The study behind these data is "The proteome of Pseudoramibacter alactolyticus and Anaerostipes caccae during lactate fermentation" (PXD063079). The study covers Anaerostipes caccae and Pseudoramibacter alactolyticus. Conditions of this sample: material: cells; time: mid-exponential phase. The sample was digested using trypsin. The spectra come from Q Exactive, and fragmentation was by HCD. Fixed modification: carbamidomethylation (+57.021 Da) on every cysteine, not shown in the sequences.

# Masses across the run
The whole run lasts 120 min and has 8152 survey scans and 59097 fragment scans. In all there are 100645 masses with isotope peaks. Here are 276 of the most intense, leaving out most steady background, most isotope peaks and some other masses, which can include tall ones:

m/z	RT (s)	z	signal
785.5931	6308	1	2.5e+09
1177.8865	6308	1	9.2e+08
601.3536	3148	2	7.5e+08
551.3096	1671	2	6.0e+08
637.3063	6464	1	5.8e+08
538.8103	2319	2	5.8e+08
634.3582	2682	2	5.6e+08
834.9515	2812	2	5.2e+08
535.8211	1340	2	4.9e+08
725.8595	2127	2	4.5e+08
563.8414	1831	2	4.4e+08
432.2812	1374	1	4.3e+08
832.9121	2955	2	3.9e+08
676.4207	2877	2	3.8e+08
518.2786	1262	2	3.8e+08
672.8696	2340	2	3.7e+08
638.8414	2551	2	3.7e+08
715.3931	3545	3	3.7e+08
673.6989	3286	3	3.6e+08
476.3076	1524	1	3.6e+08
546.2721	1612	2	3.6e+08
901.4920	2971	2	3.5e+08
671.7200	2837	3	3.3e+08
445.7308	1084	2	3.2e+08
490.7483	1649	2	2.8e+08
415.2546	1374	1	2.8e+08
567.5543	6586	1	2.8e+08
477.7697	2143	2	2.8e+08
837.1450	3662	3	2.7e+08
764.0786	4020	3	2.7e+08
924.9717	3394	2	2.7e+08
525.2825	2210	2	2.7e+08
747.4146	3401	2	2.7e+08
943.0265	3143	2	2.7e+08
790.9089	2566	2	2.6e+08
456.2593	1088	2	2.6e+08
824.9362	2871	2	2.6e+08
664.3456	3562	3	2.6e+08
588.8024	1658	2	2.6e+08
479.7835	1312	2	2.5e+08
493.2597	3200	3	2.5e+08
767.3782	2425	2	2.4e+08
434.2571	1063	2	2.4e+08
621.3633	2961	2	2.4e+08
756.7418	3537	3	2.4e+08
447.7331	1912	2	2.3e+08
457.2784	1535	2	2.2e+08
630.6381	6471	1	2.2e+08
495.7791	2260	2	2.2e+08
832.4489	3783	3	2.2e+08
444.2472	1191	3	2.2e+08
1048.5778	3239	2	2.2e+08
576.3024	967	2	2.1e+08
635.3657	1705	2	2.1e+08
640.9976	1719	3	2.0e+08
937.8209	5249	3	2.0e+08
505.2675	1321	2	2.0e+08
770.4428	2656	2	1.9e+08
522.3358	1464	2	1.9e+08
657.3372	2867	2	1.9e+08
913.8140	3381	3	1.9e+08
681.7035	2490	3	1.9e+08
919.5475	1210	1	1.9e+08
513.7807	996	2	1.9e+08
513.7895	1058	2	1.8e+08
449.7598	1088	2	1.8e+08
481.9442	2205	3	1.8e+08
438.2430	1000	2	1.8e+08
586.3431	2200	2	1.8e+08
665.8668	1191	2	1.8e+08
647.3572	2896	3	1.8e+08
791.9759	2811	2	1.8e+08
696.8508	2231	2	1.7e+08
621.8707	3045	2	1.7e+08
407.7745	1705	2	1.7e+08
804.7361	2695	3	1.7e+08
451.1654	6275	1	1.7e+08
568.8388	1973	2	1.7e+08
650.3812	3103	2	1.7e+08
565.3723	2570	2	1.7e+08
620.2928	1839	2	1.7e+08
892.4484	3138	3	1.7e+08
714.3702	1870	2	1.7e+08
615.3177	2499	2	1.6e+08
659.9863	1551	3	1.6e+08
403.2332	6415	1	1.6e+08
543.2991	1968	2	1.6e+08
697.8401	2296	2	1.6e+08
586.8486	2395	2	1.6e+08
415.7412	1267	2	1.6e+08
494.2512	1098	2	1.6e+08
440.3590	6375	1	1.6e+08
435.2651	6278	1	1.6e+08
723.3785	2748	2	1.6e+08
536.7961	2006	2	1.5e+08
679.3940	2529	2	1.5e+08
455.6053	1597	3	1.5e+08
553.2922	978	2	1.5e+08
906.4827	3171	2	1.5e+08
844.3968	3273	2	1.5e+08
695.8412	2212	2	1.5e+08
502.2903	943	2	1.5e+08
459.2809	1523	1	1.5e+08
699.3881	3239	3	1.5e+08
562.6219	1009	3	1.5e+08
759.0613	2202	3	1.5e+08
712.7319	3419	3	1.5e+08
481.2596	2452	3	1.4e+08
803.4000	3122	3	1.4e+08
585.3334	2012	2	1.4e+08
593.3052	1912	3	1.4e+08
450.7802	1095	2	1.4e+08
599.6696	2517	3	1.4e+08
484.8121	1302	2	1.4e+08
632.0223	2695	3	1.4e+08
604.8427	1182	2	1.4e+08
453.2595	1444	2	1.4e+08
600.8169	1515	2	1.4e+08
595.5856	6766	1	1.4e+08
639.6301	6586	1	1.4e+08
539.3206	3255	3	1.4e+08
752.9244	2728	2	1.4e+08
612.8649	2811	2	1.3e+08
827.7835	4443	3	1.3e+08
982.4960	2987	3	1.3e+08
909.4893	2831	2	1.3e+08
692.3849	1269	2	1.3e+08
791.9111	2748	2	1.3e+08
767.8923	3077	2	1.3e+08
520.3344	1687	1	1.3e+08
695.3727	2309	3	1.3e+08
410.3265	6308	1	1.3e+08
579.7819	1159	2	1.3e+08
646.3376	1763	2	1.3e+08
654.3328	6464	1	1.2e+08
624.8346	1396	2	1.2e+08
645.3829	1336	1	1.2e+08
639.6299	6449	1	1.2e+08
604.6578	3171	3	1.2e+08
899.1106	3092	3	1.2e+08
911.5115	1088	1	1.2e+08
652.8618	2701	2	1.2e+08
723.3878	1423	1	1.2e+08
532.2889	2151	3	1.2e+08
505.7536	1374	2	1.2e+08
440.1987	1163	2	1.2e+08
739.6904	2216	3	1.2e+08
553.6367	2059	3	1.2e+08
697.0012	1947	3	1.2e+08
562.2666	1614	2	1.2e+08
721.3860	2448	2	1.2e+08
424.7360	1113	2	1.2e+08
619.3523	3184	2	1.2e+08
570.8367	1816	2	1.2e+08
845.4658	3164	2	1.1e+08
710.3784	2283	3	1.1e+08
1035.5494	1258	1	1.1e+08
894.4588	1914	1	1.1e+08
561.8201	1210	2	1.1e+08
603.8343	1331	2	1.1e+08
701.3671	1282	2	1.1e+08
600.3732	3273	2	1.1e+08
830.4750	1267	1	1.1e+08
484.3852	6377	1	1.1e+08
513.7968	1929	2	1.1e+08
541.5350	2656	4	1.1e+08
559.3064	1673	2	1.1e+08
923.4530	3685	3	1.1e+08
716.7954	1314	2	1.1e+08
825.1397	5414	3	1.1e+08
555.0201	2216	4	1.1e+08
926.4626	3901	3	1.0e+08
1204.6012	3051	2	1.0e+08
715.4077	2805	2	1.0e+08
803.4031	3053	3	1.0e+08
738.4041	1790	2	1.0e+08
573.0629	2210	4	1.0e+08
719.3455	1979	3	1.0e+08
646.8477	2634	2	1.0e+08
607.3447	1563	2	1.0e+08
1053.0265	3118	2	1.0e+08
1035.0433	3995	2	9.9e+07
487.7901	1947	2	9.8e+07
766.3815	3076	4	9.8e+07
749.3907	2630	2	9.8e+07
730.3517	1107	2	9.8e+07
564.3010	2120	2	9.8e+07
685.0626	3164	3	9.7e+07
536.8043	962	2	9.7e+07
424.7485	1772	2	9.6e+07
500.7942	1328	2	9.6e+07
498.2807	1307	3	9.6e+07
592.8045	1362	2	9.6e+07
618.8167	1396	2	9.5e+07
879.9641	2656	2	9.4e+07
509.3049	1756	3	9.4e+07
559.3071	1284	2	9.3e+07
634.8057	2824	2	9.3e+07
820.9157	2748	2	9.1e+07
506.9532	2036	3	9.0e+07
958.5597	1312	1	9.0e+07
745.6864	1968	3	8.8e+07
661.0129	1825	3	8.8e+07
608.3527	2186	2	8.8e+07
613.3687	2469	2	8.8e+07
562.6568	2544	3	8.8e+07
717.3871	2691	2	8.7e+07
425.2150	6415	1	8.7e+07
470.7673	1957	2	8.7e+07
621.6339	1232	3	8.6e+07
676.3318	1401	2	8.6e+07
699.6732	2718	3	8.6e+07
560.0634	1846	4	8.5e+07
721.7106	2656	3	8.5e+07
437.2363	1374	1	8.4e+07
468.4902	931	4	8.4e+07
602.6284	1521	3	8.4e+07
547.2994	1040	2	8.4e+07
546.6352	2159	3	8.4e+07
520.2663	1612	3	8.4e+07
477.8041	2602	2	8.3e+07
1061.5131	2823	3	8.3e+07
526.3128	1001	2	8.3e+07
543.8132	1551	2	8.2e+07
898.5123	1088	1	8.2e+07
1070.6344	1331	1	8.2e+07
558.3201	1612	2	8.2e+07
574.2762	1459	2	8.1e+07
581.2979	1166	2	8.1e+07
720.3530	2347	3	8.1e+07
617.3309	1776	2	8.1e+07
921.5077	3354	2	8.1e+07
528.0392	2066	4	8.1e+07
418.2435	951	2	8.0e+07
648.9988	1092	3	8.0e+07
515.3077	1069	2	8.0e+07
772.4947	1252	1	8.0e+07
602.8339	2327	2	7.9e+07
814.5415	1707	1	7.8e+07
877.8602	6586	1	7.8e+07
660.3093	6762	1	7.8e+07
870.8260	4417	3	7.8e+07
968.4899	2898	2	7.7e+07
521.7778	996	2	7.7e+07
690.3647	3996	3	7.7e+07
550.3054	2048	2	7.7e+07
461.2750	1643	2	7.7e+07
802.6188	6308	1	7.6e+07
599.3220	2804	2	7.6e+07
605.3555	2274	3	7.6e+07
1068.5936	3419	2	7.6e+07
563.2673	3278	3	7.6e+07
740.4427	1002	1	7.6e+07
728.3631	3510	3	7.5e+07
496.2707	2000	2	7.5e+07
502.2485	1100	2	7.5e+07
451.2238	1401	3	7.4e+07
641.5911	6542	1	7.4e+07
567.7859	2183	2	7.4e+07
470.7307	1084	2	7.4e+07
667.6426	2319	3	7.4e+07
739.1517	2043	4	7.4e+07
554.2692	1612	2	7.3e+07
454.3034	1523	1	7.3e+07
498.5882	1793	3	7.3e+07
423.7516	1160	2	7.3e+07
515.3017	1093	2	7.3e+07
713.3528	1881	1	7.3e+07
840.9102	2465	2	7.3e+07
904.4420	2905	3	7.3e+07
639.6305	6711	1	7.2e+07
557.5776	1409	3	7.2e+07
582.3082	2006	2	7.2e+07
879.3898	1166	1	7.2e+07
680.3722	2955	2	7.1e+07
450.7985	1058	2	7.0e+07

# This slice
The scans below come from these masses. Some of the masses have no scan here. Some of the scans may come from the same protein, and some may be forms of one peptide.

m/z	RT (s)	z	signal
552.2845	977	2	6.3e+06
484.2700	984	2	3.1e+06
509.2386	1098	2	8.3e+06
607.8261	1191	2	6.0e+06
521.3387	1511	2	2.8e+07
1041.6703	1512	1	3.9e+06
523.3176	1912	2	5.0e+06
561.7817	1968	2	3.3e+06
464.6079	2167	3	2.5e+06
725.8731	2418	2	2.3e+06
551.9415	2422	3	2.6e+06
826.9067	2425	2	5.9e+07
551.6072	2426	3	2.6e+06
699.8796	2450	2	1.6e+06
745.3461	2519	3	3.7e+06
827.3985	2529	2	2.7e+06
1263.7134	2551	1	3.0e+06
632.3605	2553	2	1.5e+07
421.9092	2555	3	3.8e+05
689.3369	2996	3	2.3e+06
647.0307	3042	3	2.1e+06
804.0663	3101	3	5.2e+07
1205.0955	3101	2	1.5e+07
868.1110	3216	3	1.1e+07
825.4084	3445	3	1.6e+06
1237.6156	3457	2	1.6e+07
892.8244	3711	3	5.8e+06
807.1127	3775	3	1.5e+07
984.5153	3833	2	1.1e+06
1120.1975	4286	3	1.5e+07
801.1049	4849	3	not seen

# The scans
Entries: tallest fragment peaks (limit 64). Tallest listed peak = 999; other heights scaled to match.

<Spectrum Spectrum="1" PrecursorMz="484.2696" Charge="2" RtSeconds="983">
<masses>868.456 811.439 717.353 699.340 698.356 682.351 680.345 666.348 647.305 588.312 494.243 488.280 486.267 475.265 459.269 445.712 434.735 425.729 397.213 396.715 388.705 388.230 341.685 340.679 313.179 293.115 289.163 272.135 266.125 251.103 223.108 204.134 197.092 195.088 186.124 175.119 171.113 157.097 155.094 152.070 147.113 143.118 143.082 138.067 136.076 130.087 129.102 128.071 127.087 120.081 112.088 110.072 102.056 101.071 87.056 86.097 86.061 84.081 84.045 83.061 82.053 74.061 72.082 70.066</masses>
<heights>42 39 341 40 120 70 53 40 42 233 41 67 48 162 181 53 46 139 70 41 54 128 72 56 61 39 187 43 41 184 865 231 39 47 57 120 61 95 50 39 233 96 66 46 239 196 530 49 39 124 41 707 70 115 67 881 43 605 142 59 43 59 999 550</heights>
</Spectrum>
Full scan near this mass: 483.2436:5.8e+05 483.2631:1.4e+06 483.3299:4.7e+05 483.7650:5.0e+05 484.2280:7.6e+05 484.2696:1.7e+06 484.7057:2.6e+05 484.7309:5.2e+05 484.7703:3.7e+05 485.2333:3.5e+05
Top hit: no peptide assigned

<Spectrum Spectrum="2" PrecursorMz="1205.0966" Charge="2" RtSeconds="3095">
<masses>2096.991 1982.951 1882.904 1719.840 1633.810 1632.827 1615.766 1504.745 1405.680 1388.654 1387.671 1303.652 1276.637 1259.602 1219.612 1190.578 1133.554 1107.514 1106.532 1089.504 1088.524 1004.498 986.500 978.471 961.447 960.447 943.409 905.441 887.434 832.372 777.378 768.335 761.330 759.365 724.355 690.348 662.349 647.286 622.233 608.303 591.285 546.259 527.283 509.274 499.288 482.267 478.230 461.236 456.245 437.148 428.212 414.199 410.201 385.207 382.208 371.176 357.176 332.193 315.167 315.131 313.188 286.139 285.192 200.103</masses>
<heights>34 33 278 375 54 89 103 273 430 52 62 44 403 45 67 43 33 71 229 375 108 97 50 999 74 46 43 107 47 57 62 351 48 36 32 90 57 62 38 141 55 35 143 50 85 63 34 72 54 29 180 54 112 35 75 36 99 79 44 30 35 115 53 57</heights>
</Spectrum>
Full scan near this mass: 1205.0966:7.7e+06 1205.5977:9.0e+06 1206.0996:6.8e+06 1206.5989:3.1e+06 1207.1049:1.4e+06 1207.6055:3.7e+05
Top hit: AAGLDVYSQVEGIQPICFENAK (secure, 99%)
Marked peaks: b3 200.10, a4 285.19, int. GLD 286.14, b4 313.19, int. ENA 315.13, y3-NH3 315.17, y3 332.19, int. QVE 357.18, int. PIC 371.18, int. GLDV 385.21, b5-H2O 410.20, int. QVEG 414.20, b5 428.21, int. CFE 437.15, y4 461.24, int. VYSQ 478.23, a6 499.29, b6-H2O 509.27, b6 527.28, y5 608.30, int. PICFE 647.29, a7 662.35, b7 690.35, b8-H2O 759.37, int. PICFEN 761.33, y6 768.34, b8 777.38, b9-H2O 887.43, b9 905.44, y8-NH3 961.45, y8 978.47, b10-H2O 986.50, b10 1004.50, y9-H2O 1088.52, y9-NH3 1089.50, y9 1106.53, b11 1133.55, b12 1190.58, y10 1219.61, y11-NH3 1259.60, y11 1276.64, b13 1303.65, y12-H2O 1387.67, y12-NH3 1388.65, y12 1405.68, y13 1504.75, y14-NH3 1615.77, y15 1719.84, y16 1882.90, y18 2096.99

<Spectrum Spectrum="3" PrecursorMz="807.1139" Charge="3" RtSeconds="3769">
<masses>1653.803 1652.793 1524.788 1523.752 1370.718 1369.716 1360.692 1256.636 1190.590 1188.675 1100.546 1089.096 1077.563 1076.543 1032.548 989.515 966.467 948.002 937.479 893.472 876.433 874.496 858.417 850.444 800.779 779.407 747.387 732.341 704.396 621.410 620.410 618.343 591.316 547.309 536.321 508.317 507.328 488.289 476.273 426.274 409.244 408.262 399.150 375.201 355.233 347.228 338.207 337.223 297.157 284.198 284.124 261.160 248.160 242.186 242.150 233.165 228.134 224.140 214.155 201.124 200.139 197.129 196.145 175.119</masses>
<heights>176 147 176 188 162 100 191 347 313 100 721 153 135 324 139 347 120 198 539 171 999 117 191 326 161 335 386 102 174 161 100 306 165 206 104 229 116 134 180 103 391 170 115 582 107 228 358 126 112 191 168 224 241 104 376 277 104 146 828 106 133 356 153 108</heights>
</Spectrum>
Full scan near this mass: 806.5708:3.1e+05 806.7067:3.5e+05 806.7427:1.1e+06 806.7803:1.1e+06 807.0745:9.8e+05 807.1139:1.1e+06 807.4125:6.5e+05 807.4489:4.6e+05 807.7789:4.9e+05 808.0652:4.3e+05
Top hit: QILAVLKEYGINSIEEAAEVTK selected as M+1 (secure, 99%)
Marked peaks: int. IN-CO 200.14, int. SI 201.12, a2 214.16, b2-H2O 224.14, int. IN 228.13, b2 242.15, int. LK 242.19, y2 248.16, int. LAV 284.20, b3-H2O 337.22, b3-NH3 338.21, y3 347.23, b3 355.23, b4-H2O 408.26, b4-NH3 409.24, b4 426.27, y4 476.27, b5-H2O 507.33, b5-NH3 508.32, y5 547.31, y6 618.34, b6-H2O 620.41, b6-H2O+i 621.41, y7 747.39, prec-H2O^3 800.78, y8-H2O 858.42, y8 876.43, y9 989.52, y19^2 1032.55, y10 1076.54, b20-NH3^2 1077.56, y20^2 1089.10, y11 1190.59, y13 1360.69, y14 1523.75, y15 1652.79, y15+i 1653.80

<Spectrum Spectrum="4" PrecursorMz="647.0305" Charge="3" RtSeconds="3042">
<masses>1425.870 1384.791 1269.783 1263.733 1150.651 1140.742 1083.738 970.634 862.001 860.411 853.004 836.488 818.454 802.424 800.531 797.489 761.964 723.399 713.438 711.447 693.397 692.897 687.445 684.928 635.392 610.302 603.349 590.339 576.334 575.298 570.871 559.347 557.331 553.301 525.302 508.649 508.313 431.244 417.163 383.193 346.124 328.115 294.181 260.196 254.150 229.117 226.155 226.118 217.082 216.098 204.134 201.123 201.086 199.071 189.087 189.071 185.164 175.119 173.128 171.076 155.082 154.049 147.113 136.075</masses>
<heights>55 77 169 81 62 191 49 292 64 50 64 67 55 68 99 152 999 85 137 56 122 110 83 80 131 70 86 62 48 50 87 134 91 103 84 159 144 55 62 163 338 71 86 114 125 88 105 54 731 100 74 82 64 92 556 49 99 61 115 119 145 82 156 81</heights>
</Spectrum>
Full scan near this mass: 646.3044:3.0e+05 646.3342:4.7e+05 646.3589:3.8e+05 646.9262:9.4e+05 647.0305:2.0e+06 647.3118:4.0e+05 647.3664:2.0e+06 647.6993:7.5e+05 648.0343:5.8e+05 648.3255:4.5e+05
Top hit: SEEAPGVEGLGLLKGEILK (secure, 99%)
Marked peaks: y1 147.11, int. PG 155.08, a2 189.09, b2-H2O 199.07, int. EA 201.09, int. VE-CO 201.12, b2 217.08, int. APG 226.12, int. VE 229.12, int. PGV 254.15, y2 260.20, b3-H2O 328.12, b3 346.12, int. PGVE 383.19, b4 417.16, int. PGVEGL 553.30, y5 559.35, y11^2 570.87, y12^2 635.39, y13^2 684.93, y6 687.45, y14^2 713.44, y15^2 761.96, y16^2 797.49, y7 800.53, y17-H2O^2 853.00, y17^2 862.00, y9 970.63, y11 1140.74, y12 1269.78, y14 1425.87

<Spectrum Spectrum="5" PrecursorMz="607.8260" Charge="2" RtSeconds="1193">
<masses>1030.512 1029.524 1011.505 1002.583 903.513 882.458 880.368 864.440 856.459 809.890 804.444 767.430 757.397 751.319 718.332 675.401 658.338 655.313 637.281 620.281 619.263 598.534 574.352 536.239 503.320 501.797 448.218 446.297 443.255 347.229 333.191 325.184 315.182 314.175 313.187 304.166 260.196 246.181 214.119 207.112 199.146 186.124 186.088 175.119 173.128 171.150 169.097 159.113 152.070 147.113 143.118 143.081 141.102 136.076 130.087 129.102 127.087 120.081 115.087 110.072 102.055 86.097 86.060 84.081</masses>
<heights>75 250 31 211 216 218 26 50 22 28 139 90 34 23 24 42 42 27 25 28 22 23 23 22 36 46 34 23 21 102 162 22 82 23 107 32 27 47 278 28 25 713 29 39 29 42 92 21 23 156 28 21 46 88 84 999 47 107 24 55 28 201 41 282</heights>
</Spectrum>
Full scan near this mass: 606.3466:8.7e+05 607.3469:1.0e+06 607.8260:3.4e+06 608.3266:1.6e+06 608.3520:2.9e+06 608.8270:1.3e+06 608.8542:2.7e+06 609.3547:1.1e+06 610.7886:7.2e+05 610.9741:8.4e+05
Top hit: GKDFRLHGER (favoured, 80%); or GKFDRLHGER (outside chance, 10%)
The peaks leave doubt about the order of one residue pair.
Marked peaks (top candidate): immonium K-NH3 84.08, immonium L/I 86.10, immonium E 102.06, immonium H 110.07, immonium F 120.08, b2-NH3 169.10, y1 175.12, b2 186.12, y2 304.17, b4 448.22, y6 767.43, y8-H2O 1011.51, y8 1029.52
Looks chimeric with: NVVVETAEKVK, 2+, precursor 608.35. Ions: y1 147.11, b2 214.12, y2 246.18, b3 313.19, y4 503.32, y6 675.40, y7 804.44, y8 903.51, y9 1002.58

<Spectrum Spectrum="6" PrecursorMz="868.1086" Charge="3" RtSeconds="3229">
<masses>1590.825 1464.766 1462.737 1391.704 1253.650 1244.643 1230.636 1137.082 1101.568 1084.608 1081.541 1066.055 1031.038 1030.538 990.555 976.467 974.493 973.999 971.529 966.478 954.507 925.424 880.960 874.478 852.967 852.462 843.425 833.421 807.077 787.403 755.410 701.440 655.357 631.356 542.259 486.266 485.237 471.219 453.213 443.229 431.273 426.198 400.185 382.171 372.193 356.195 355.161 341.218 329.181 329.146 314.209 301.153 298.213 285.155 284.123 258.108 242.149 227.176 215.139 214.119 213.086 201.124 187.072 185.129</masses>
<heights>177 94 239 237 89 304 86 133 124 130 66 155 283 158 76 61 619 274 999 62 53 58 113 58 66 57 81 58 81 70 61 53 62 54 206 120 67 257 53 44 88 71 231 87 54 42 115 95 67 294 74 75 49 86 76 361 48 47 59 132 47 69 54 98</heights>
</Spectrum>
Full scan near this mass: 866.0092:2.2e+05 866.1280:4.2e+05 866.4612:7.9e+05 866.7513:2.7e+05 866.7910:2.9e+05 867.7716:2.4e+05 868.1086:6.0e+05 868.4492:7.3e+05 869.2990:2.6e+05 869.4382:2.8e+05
Top hit: AADAAAAIGEGLQAFCIPGSVAEQRK selected as M+1 (secure, 99%)
Marked peaks: int. AI 185.13, int. AD 187.07, int. AAA 214.12, int. LQ 242.15, b3 258.11, int. AAAA 285.16, a4 301.15, b4 329.15, b5-H2O 382.17, b5 400.19, y3 431.27, a6 443.23, b6-H2O 453.21, b6 471.22, y9^2 486.27, b7 542.26, y5 631.36, y14-NH3^2 787.40, y15^2 852.46, y15^2+i 852.97, y8 874.48, y16^2 880.96, y9-NH3 954.51, y9 971.53, y18^2 974.00, y18^2+i 974.49, y19^2 1030.54, y19^2+i 1031.04, y20^2 1066.06, y10 1084.61, y21^2 1101.57, y22^2 1137.08, y11 1244.64, y12 1391.70, y13 1462.74, y14 1590.83

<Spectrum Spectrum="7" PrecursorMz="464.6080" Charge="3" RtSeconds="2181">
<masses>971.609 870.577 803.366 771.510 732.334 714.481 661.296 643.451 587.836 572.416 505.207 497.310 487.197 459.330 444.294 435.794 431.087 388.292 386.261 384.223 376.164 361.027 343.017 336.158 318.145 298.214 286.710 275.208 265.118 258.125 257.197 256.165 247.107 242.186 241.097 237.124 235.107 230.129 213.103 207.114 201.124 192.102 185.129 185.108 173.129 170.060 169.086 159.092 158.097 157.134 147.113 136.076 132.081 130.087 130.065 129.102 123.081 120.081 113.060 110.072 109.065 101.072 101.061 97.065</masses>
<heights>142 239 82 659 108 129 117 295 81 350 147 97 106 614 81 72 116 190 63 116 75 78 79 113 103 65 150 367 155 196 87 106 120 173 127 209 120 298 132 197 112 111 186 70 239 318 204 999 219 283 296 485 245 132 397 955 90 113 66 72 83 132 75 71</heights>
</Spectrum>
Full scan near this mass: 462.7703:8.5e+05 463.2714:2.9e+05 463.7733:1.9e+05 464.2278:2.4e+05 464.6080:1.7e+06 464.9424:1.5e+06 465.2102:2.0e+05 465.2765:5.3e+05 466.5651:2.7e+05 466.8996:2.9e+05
Top hit: WAYTVGAAIAIKK (secure, 99%)
Marked peaks: y1-H2O 129.10, y1-NH3 130.09, immonium Y 136.08, y1 147.11, int. AI-CO 157.13, immonium W 159.09, int. TV-CO 173.13, int. AI 185.13, int. TV 201.12, int. AY-CO 207.11, a2 230.13, int. AY 235.11, int. YT-CO 237.12, int. IK 242.19, int. YT-H2O 247.11, int. AAI 256.17, y2-H2O 257.20, b2 258.13, int. YT 265.12, y2 275.21, y5^2 286.71, int. IAI 298.21, int. AYT-H2O 318.15, int. AYT 336.16, y8^2 386.26, y3 388.29, y9^2 435.79, y4 459.33, y5 572.42, y6 643.45, y7 714.48, y8 771.51, y9 870.58

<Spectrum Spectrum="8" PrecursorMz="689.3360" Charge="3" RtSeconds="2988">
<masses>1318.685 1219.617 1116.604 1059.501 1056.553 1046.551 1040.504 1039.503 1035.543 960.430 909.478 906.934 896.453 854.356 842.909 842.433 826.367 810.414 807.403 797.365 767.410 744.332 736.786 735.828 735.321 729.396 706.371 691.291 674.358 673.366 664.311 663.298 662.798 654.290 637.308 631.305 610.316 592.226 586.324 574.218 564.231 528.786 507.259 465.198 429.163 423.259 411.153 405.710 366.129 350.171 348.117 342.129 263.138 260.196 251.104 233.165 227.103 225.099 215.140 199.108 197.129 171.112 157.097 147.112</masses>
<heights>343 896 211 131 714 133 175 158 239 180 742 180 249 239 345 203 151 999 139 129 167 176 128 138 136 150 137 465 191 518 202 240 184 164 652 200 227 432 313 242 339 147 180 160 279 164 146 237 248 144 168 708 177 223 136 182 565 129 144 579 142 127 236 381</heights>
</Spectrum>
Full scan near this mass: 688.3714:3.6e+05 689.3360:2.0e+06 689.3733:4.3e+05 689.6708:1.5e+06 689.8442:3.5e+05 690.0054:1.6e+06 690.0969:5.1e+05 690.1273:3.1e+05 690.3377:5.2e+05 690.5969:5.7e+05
Top hit: GVPEDSYVYFVHSYYLK (secure, 99%)
Marked peaks: y1 147.11, b2 157.10, y2 260.20, int. PED 342.13, int. DSY-H2O 348.12, int. SYV 350.17, int. DSY 366.13, y6^2 405.71, y3 423.26, int. PEDS 429.16, int. DSYV 465.20, y8^2 528.79, y4 586.32, int. PEDSY 592.23, y9^2 610.32, y15^3 637.31, y5 673.37, int. PEDSYV 691.29, y6 810.41, y14^2 906.93, y7 909.48, b16^2 960.43, y8 1056.55, y9 1219.62, y10 1318.69

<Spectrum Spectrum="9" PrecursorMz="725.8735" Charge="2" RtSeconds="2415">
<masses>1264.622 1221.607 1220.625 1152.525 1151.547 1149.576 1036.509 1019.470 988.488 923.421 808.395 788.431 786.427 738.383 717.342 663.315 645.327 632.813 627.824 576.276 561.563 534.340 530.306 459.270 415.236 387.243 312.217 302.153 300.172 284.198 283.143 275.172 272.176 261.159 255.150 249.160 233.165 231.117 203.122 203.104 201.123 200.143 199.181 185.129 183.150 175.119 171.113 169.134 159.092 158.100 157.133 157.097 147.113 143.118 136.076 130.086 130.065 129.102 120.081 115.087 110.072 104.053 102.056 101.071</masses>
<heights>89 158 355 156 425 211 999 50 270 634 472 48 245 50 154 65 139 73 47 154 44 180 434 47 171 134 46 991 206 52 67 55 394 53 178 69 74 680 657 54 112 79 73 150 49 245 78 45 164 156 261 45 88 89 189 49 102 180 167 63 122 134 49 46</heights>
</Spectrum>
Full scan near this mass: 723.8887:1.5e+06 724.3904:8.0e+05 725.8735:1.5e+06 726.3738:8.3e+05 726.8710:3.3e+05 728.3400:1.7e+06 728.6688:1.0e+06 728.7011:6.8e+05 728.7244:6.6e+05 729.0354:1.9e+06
Top hit: MVAIIDYDAGNIR (secure, 99%)
Marked peaks: immonium M 104.05, immonium Y 136.08, int. VA-CO 143.12, int. AI-CO 157.13, int. VA 171.11, y1 175.12, int. AI 185.13, a2 203.12, b2 231.12, int. VAI 284.20, b3 302.15, a4 387.24, b4 415.24, y4 459.27, y5 530.31, y6 645.33, y7 808.40, y8 923.42, y9-NH3 1019.47, y9 1036.51, y10 1149.58, y11 1220.63

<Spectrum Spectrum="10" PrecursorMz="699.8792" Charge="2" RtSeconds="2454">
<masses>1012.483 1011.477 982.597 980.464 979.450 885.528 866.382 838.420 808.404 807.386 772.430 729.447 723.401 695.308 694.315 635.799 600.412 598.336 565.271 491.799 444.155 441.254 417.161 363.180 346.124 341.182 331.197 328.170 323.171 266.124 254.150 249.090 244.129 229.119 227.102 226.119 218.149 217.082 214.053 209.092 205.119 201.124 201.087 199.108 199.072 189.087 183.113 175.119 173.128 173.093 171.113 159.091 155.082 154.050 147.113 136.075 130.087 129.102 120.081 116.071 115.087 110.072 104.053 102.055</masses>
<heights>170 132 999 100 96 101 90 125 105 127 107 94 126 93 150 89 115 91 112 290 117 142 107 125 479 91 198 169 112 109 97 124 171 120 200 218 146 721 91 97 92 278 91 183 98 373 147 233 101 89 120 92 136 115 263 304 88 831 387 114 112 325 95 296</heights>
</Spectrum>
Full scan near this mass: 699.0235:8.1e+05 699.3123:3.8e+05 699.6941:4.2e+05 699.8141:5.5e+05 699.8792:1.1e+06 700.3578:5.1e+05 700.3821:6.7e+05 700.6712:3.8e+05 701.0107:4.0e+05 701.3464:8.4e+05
Against scan 4, this peptide measures about 540.33 Da lighter. Recurring here: scan 4's b2, b3, b4 and y1. Shifted by that mass, divided by the ion's charge: scan 4's y11 to 600.41 (y6 here), y12 to 729.45 (y7 here), y14 to 885.53 (y9 here), y15^2 to 491.80 (y10^2 here).
Top hit: SEEAPGVEGLGLLK (secure, 99%)
Marked peaks: immonium E 102.06, y1-H2O 129.10, y1-NH3 130.09, y1 147.11, a2 189.09, b2-H2O 199.07, b2 217.08, int. APG 226.12, int. PGV 254.15, b3 346.12, b4 417.16, y10^2 491.80, y6 600.41, y7 729.45, y9 885.53, y10 982.60

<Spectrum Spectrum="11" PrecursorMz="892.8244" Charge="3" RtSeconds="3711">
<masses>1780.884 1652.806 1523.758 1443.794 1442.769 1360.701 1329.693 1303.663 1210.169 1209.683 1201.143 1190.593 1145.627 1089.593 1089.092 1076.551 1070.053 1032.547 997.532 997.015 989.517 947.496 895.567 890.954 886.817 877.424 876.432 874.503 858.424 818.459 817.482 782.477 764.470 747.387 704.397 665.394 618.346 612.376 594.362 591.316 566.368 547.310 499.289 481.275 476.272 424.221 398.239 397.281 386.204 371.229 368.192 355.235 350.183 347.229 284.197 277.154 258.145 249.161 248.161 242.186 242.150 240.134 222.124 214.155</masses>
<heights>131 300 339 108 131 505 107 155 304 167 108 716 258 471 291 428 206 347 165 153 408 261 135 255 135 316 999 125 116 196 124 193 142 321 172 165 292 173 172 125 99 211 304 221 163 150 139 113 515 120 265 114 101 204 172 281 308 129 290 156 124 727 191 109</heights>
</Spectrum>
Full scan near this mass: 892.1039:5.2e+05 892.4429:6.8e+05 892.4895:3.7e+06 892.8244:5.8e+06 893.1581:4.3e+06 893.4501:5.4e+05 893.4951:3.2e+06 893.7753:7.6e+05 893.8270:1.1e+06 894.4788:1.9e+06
Top hit: EKQILAVLKEYGINSIEEAAEVTK selected as M+1 (secure, 99%)
Marked peaks: int. QI-CO 214.16, b2-H2O 240.13, int. QI 242.15, int. LK 242.19, y2 248.16, b2 258.15, int. LAV 284.20, y3 347.23, int. QIL 355.24, b3-H2O 368.19, int. LKE 371.23, b3 386.20, int. ILAV 397.28, y4 476.27, b4-H2O 481.28, b4 499.29, y5 547.31, b5-H2O 594.36, b5 612.38, y6 618.35, b6-H2O 665.39, y7 747.39, b7-H2O 764.47, b7 782.48, y8-H2O 858.42, y8 876.43, prec-NH3^3 886.82, y16^2 890.95, b8 895.57, y17^2 947.50, y9 989.52, y19^2 1032.55, y10 1076.55, y20^2 1089.09, y20^2+i 1089.59, y21^2 1145.63, y11 1190.59, y22-NH3^2 1201.14, y13 1360.70, y14 1523.76, y15 1652.81, y16 1780.88

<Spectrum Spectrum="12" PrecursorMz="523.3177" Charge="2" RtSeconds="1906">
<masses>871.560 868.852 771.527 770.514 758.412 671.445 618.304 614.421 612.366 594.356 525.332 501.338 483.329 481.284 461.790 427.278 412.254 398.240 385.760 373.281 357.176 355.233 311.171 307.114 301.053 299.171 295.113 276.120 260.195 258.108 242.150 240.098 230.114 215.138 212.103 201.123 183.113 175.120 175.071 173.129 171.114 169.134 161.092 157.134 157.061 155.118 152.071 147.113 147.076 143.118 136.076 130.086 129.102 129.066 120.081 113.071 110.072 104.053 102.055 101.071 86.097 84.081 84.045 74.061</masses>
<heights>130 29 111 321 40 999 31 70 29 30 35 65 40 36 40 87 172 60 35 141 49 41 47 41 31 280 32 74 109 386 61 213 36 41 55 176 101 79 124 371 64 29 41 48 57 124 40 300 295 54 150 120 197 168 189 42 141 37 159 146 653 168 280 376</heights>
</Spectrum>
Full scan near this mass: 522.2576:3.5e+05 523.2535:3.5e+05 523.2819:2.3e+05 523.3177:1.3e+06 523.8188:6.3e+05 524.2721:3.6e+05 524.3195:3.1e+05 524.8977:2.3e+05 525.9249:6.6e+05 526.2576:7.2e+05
Top hit: SSTVGLQILK (secure, 99%)
Marked peaks: immonium T 74.06, immonium Q-NH3 84.05, immonium K-NH3 84.08, immonium L/I 86.10, immonium Q 101.07, y1-H2O 129.10, y1-NH3 130.09, int. GL-CO 143.12, a2 147.08, y1 147.11, b2-H2O 157.06, int. GL 171.11, int. TV-CO 173.13, b2 175.07, int. TV-H2O 183.11, int. TV 201.12, int. LQ 242.15, b3-H2O 258.11, y2 260.20, b3 276.12, int. GLQ 299.17, int. LQI 355.23, b4-H2O 357.18, y3 373.28, y7^2 385.76, int. VGLQ 398.24, int. GLQI 412.25, y8-H2O^2 427.28, y4-H2O 483.33, y4 501.34, y5 614.42, y6 671.45, y7 770.51, y8 871.56

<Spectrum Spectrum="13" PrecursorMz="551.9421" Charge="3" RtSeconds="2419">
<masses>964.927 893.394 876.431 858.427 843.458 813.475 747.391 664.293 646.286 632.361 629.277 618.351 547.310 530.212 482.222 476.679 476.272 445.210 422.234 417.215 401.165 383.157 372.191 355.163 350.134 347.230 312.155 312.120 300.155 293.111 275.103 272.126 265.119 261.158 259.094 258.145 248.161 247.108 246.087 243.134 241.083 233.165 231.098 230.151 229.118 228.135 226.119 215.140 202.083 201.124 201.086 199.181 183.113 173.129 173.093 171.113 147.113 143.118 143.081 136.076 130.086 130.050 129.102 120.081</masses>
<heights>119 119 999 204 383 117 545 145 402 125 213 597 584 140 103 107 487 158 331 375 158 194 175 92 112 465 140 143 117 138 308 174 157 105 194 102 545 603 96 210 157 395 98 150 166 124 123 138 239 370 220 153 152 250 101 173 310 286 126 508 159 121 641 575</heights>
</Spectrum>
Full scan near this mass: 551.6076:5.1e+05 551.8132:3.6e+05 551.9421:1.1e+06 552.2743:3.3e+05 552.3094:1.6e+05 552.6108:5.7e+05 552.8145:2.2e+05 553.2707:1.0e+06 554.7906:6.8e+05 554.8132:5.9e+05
Top hit: EYGINSIEEAAEVTK selected as M+1 (secure, 99%)
Marked peaks: y1-H2O 129.10, y1-NH3 130.09, immonium Y 136.08, int. AA 143.08, int. GI-CO 143.12, y1 147.11, int. GI 171.11, int. EA-CO 173.09, int. SI-CO 173.13, int. SI-H2O 183.11, int. EA 201.09, int. SI 201.12, int. NS 202.08, int. IE-CO 215.14, int. IN 228.14, int. EV 229.12, y2-H2O 230.15, int. EE-CO 231.10, int. EE-H2O 241.08, int. IE 243.13, y2 248.16, int. EE 259.09, a2 265.12, int. EAA 272.13, b2-H2O 275.10, b2 293.11, int. AEV 300.16, y3 347.23, b3 350.13, int. GINS 372.19, int. EEAA 401.17, b4-H2O 445.21, y4 476.27, y5 547.31, y6 618.35, b6-H2O 646.29, b6 664.29, y7 747.39, y8-H2O 858.43, y8 876.43

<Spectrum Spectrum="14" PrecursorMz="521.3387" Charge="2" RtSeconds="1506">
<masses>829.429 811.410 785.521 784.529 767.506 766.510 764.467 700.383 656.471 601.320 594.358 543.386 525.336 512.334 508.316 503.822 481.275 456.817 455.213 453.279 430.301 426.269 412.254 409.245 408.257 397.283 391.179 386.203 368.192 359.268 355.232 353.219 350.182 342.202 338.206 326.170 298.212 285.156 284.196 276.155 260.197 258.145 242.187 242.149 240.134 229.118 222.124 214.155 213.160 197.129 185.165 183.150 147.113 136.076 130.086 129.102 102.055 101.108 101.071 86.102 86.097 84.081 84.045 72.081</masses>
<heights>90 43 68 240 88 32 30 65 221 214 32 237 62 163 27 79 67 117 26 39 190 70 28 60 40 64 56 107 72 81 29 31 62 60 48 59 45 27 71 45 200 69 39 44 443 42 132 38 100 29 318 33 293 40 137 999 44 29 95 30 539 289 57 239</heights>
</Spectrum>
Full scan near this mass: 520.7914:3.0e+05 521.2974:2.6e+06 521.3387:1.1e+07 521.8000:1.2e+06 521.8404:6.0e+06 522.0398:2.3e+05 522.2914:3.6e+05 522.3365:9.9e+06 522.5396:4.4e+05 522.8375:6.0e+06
Top hit: EKQILAVLK (secure, 99%)
Marked peaks: immonium V 72.08, immonium E-H2O 84.05, immonium K-NH3 84.08, immonium L/I 86.10, immonium Q 101.07, immonium K 101.11, a1 102.06, y1-H2O 129.10, y1-NH3 130.09, y1 147.11, int. VL-CO 185.17, int. VL 213.16, int. QI-CO 214.16, b2-H2O 240.13, int. QI 242.15, y2-H2O 242.19, b2 258.15, y2 260.20, int. LAV 284.20, int. ILA 298.21, int. QIL 355.23, y3 359.27, b3-H2O 368.19, b3 386.20, int. ILAV 397.28, int. QILA 426.27, y4 430.30, y8^2 456.82, b4-H2O 481.28, prec-H2O^2 512.33, y5 543.39, b5-H2O 594.36, y6 656.47, b7-H2O 764.47, y7-NH3 767.51, y7 784.53

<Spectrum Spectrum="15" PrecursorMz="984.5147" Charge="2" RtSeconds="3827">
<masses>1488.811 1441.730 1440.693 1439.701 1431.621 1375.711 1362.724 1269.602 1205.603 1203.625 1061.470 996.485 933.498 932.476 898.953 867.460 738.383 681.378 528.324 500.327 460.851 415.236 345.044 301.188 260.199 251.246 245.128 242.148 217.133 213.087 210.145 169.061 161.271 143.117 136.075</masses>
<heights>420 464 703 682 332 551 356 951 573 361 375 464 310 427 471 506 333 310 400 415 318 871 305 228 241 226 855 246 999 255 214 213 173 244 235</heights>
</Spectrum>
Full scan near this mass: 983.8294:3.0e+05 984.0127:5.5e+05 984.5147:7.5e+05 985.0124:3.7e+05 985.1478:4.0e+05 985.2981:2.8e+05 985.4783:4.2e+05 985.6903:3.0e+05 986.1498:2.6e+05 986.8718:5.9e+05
Top hit: GIPFLGICLGQQIM[Oxidation]FEK selected as M+1 (probable, 85%)
Marked peaks: a2 143.12, b4 415.24, a5 500.33, b5 528.32, y15^2 898.95, y8 996.49, y10-CH4SO 1205.60, y10 1269.60, y12-CH4SO 1375.71, y12 1439.70, y12+i 1440.69

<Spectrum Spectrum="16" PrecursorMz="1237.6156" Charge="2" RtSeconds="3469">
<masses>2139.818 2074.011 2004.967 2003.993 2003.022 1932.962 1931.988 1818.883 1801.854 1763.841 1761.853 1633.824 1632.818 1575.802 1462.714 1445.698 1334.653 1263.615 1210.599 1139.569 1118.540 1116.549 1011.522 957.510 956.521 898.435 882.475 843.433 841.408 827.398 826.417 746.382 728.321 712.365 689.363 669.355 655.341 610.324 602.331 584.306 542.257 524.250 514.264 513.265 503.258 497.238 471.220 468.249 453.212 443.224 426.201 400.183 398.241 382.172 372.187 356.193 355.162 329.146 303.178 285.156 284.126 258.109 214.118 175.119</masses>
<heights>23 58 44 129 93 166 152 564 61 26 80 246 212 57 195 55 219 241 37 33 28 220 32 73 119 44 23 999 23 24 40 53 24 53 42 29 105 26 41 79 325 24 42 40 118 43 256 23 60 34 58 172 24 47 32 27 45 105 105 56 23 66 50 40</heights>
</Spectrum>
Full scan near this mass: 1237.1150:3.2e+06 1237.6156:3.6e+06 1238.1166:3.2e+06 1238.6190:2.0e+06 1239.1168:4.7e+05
Top hit: AADAAAAIGEGLQAFCIPGSVAEQR selected as M+1 (secure, 99%)
Marked peaks: y1 175.12, int. AAA 214.12, b3 258.11, int. AAAA 285.16, y2 303.18, b4 329.15, a5 372.19, b5-H2O 382.17, b5 400.18, a6 443.22, b6-H2O 453.21, b6 471.22, y4 503.26, a7 514.26, b7-H2O 524.25, b7 542.26, y5 602.33, b8 655.34, y6 689.36, b9 712.37, y7 746.38, b10 841.41, y8 843.43, b11 898.44, y9 956.52, y10 1116.55, b13 1139.57, b14 1210.60, y11 1263.62, y12 1334.65, y13-NH3 1445.70, y13 1462.71, y14 1575.80, y15 1632.82, y15+i 1633.82, y16 1761.85, y17-NH3 1801.85, y17 1818.88

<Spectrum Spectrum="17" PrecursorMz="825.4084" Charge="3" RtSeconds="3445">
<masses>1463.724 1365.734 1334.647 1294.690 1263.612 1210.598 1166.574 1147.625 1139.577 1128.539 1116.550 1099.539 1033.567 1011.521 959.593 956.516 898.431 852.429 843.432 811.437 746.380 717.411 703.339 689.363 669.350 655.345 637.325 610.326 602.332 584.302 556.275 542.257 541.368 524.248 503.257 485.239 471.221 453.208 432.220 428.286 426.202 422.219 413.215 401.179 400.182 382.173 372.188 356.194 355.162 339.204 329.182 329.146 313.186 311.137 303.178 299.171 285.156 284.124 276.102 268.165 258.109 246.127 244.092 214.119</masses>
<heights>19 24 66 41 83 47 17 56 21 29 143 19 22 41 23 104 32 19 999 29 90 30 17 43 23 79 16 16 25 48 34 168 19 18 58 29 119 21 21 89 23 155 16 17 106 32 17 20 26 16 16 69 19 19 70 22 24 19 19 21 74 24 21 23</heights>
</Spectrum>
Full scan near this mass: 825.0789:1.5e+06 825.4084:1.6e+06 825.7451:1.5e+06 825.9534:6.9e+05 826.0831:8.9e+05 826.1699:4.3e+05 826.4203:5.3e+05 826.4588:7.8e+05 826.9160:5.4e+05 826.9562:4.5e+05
Top hit: AADAAAAIGEGLQAFCIPGSVAEQR selected as M+1 (probable, 95%)
Marked peaks: int. AAA 214.12, int. GEG 244.09, b3 258.11, int. IPG 268.17, int. AAAA 285.16, int. GLQ 299.17, y2 303.18, b4-H2O 311.14, int. LQA 313.19, b4 329.15, a5 372.19, b5-H2O 382.17, b5 400.18, y8-H2O^2 413.22, y8^2 422.22, y3 432.22, b6-H2O 453.21, b6 471.22, y4 503.26, b7-H2O 524.25, b7 542.26, y5 602.33, b8-H2O 637.33, b8 655.35, y6 689.36, y7 746.38, y8 843.43, b11 898.43, y9 956.52, b12 1011.52, y10 1116.55, b13 1139.58, b14 1210.60, y11 1263.61, y12 1334.65

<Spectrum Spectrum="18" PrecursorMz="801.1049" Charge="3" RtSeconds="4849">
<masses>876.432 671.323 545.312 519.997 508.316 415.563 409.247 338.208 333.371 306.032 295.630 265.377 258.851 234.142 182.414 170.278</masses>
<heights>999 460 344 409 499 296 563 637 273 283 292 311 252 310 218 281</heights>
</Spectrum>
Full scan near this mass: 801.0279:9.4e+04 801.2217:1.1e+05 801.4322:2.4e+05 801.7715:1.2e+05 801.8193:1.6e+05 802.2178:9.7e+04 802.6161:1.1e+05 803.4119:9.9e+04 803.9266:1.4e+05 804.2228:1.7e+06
Top hit: [Gln->pyro-Glu]-QILAVLKEYGINSIEEAAEVTK (uncertain, 60%)
Marked peaks: b3 338.21, b4 409.25, b5 508.32, y8 876.43

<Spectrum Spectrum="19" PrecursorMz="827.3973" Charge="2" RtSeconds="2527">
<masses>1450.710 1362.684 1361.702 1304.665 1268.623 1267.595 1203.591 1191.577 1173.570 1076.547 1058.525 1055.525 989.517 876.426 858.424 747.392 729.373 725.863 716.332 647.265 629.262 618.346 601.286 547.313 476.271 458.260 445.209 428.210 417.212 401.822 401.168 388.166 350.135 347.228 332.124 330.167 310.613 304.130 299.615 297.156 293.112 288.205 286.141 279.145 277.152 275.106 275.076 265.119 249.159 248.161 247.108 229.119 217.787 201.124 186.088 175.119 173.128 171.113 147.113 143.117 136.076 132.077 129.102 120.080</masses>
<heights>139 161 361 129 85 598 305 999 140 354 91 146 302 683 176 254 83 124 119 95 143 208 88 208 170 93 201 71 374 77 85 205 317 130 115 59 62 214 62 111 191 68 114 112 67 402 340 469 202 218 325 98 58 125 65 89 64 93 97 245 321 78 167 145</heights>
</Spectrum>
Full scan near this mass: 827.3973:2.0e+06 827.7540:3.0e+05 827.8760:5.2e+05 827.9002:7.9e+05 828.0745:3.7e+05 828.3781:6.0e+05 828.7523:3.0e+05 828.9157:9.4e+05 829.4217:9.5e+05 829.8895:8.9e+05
Top hit: EYGIN[Deamidated]SIEEAAEVTK (secure, 99%)
Marked peaks: y1-H2O 129.10, immonium Y 136.08, int. GI-CO 143.12, y1 147.11, int. GI 171.11, int. SI-CO 173.13, int. SI 201.12, int. IN[Deamidated] 229.12, y2 248.16, a2 265.12, b2-H2O 275.11, int. GIN[Deamidated] 286.14, b2 293.11, int. SIE 330.17, b3-H2O 332.12, y3 347.23, b3 350.14, int. EEAA 401.17, b4-H2O 445.21, y4-H2O 458.26, y4 476.27, y5 547.31, y6 618.35, b6-H2O 647.27, y7-H2O 729.37, y7 747.39, y8-H2O 858.42, y8 876.43, y9 989.52, y10-H2O 1058.53, y10 1076.55, y11-H2O 1173.57, y11 1191.58, y12 1304.67

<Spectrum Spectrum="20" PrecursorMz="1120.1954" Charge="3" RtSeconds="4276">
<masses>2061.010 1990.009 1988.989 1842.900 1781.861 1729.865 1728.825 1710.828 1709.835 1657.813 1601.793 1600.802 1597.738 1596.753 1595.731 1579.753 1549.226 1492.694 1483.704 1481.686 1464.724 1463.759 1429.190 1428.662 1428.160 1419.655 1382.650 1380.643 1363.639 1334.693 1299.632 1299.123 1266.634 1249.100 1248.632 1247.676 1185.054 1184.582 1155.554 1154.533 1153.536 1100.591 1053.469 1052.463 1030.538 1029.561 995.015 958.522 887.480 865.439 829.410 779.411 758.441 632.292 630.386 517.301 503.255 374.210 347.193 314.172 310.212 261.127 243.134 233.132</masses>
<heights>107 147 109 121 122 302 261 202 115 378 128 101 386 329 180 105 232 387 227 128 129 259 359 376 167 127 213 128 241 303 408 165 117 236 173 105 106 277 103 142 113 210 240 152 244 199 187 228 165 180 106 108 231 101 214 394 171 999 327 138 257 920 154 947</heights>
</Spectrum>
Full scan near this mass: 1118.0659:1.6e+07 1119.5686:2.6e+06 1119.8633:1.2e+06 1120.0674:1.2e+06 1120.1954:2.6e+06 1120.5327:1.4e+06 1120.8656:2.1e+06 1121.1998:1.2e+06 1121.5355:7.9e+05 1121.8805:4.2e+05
Top hit: M[Oxidation]LLEEETECFAFLAGHESFAAAEGAIGIAEK selected as M+1 (secure, 99%)
Marked peaks: a2 233.13, int. LE 243.13, b2 261.13, b3-CH4SO 310.21, int. IAE 314.17, y3 347.19, b3 374.21, b4 503.26, y5 517.30, y6 630.39, b5 632.29, y8 758.44, y17^2 829.41, y9 887.48, y10 958.52, y20^2 995.02, y11 1029.56, y21^2 1030.54, y12 1100.59, y13 1247.68, y25^2 1299.12, y25^2+i 1299.63, y14 1334.69, y26^2 1363.64, y27-NH3^2 1419.66, y27^2 1428.16, y27^2+i 1428.66, y15 1463.76, y28-H2O^2 1483.70, y28^2 1492.69, y29^2 1549.23, y30-H2O^2 1596.75, y16 1600.80, y16+i 1601.79, y17 1657.81, y18-H2O 1710.83, y18 1728.83, y20 1988.99, y20+i 1990.01

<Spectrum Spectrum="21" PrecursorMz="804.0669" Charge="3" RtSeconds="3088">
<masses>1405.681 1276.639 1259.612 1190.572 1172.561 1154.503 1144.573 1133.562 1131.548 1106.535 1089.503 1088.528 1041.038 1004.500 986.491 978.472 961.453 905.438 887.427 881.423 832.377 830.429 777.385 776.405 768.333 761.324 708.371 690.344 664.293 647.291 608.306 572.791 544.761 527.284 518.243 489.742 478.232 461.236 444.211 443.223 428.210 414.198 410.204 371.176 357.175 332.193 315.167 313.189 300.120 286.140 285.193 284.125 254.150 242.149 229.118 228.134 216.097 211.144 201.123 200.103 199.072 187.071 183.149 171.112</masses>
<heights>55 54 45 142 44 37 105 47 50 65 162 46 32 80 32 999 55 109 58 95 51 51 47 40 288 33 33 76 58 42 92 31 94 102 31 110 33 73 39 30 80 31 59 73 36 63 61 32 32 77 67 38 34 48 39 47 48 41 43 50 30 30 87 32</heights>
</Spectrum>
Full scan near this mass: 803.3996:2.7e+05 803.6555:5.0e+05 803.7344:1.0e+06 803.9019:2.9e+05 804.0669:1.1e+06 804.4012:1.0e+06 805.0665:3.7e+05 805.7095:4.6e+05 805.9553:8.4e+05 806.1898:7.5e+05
Top hit: AAGLDVYSQVEGIQPICFENAK selected as M+1 (secure, 99%)
Marked peaks: int. GL 171.11, int. PI-CO 183.15, int. EG 187.07, b3 200.10, y2-NH3 201.12, int. PI 211.14, int. SQ 216.10, int. QV 228.13, int. LD 229.12, int. IQ 242.15, a4 285.19, int. GLD 286.14, b4 313.19, y3-NH3 315.17, y3 332.19, int. QVE 357.18, int. PIC 371.18, b5-H2O 410.20, int. QVEG 414.20, b5 428.21, y4-H2O 443.22, y4-NH3 444.21, y4 461.24, int. VYSQ 478.23, y8^2 489.74, int. PICF 518.24, b6 527.28, y9-H2O^2 544.76, y5 608.31, int. PICFE 647.29, b7 690.34, y6 768.33, b8 777.39, y7 881.42, b9-H2O 887.43, b9 905.44, y8-NH3 961.45, y8 978.47, b10-H2O 986.49, b10 1004.50, y9-H2O 1088.53, y9-NH3 1089.50, y9 1106.54, b11 1133.56, b12-H2O 1172.56, b12 1190.57, y11-NH3 1259.61, y11 1276.64, y12 1405.68

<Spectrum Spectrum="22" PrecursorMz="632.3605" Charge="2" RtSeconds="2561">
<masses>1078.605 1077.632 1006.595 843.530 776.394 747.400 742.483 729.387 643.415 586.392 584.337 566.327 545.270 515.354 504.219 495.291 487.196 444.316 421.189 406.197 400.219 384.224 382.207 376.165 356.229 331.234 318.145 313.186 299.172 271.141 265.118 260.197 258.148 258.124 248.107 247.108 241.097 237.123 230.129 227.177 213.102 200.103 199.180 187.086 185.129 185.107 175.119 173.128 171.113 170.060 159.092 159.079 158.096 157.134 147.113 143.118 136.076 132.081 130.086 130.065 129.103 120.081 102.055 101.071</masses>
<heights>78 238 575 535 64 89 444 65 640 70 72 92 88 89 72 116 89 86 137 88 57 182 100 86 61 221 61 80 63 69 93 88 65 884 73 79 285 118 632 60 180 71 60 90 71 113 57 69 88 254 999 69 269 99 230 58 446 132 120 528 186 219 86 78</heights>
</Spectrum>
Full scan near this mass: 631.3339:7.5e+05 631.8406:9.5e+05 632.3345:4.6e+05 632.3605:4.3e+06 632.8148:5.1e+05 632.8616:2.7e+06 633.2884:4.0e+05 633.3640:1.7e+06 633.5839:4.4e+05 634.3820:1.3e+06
Against scan 7, the neutral mass is about 128.10 Da lighter. Shared peaks include scan 7's b2 and y1. Shifted by that mass: that scan's y3 to 260.20 (y2 here), y4 to 331.23 (y3 here), y5 to 444.32 (y4 here), y6 to 515.35 (y5 here), y7 to 586.39 (y6 here).
Top hit: WAYTVGAAIAIK (secure, 99%)
Marked peaks: y1-H2O 129.10, y1-NH3 130.09, immonium Y 136.08, y1 147.11, int. AI-CO 157.13, immonium W 159.09, int. AI 185.13, int. GAA 200.10, a2 230.13, int. YT-CO 237.12, int. YT-H2O 247.11, b2 258.12, y2 260.20, int. YT 265.12, int. VGAA 299.17, int. GAAI 313.19, y3 331.23, b3 421.19, y4 444.32, y10-NH3^2 495.29, b4-H2O 504.22, y5 515.35, y6 586.39, y7 643.42, y8 742.48, y9 843.53, y10 1006.60, y11 1077.63

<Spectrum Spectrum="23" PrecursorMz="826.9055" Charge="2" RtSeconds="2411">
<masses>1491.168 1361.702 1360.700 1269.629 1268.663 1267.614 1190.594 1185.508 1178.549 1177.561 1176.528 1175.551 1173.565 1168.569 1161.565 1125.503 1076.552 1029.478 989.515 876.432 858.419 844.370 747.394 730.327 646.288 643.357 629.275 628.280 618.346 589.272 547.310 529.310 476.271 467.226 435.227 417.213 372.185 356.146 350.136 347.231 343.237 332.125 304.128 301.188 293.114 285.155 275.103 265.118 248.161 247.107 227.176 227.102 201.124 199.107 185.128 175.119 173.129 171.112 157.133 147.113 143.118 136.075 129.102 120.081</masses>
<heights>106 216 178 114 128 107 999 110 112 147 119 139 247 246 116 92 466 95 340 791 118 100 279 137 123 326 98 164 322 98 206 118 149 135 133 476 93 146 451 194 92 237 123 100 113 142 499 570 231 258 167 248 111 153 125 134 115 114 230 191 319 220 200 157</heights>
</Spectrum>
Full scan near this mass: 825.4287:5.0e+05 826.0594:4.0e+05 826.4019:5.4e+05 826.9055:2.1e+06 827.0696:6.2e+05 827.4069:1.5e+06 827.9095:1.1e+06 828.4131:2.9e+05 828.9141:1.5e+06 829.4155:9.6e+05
Compared with scan 19, this peptide measures about 0.98 Da lighter. Shared peaks include that scan's y3, y4, y5, y6, y7, y8, y9 and y10. Moved by the same mass: that scan's y11 to 1190.59.
Top hit: EYGINSIEEAAEVTK (secure, 99%)
Marked peaks: y1-H2O 129.10, immonium Y 136.08, int. GI-CO 143.12, y1 147.11, int. GI 171.11, int. SI-CO 173.13, int. SI 201.12, y2 248.16, a2 265.12, b2-H2O 275.10, int. GIN 285.16, b2 293.11, b3-H2O 332.13, y3 347.23, b3 350.14, y4 476.27, y5 547.31, y6 618.35, b6-H2O 646.29, y7 747.39, y8-H2O 858.42, y8 876.43, y9 989.52, y10 1076.55, y11-NH3 1173.57, y11 1190.59, y13 1360.70, y13+i 1361.70

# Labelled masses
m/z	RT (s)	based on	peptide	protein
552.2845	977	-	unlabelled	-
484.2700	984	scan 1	unlabelled	-
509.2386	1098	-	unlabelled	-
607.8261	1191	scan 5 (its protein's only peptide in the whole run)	GKDFRLHGER (uncertain)	FHA domain-containing protein (B0MGE7), if the peptide is right (rests on one peptide)
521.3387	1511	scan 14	EKQILAVLK	GGGtGRT protein (B0MCT1)
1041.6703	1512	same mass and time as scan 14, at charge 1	EKQILAVLK	GGGtGRT protein (B0MCT1)
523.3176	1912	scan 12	SSTVGLQILK	hisH
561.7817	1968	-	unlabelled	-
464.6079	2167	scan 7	WAYTVGAAIAIKK	GGGtGRT protein (B0MCT1)
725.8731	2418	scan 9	MVAIIDYDAGNIR	hisH
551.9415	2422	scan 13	EYGINSIEEAAEVTK selected as M+1	GGGtGRT protein (B0MCT1)
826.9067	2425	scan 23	EYGINSIEEAAEVTK	GGGtGRT protein (B0MCT1)
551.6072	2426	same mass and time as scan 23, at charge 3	EYGINSIEEAAEVTK	GGGtGRT protein (B0MCT1)
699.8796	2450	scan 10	SEEAPGVEGLGLLK	hisH
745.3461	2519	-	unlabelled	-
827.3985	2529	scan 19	EYGIN[Deamidated]SIEEAAEVTK	GGGtGRT protein (B0MCT1)
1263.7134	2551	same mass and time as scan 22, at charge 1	WAYTVGAAIAIK	GGGtGRT protein (B0MCT1)
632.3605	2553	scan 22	WAYTVGAAIAIK	GGGtGRT protein (B0MCT1)
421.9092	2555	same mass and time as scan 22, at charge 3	WAYTVGAAIAIK	GGGtGRT protein (B0MCT1)
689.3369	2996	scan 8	GVPEDSYVYFVHSYYLK	hisH
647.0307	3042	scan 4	SEEAPGVEGLGLLKGEILK	hisH
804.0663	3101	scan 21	AAGLDVYSQVEGIQPICFENAK selected as M+1	GGGtGRT protein (B0MCT1)
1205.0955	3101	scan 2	AAGLDVYSQVEGIQPICFENAK	GGGtGRT protein (B0MCT1)
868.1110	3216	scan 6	AADAAAAIGEGLQAFCIPGSVAEQRK selected as M+1	GGGtGRT protein (B0MCT1)
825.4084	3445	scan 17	AADAAAAIGEGLQAFCIPGSVAEQR selected as M+1	GGGtGRT protein (B0MCT1)
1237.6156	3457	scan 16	AADAAAAIGEGLQAFCIPGSVAEQR selected as M+1	GGGtGRT protein (B0MCT1)
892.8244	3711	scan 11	EKQILAVLKEYGINSIEEAAEVTK selected as M+1	GGGtGRT protein (B0MCT1)
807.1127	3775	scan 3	QILAVLKEYGINSIEEAAEVTK selected as M+1	GGGtGRT protein (B0MCT1)
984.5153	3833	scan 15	GIPFLGICLGQQIM[Oxidation]FEK selected as M+1	hisH
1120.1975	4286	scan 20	M[Oxidation]LLEEETECFAFLAGHESFAAAEGAIGIAEK selected as M+1	GGGtGRT protein (B0MCT1)
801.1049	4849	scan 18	[Gln->pyro-Glu]-QILAVLKEYGINSIEEAAEVTK (uncertain)	GGGtGRT protein (B0MCT1), if the peptide is right

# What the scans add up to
- Scans 2, 3, 6, 7, 11, 13, 14, 16, 17, 19, 20, 21, 22 and 23: 10 peptides of GGGtGRT protein (ANACAC_01373, B0MCT1, Anaerostipes caccae). These scans cover residues 11-69, 74-99 and 110-140 of its 336 residues. Scan 18 may belong here too.
- Scans 4, 8, 9, 10, 12 and 15: 6 peptides of Imidazole glycerol phosphate synthase subunit HisH (hisH, B0MA10, Anaerostipes caccae). These scans cover residues 1-13, 72-107, 135-151 and 187-196 of its 201 residues.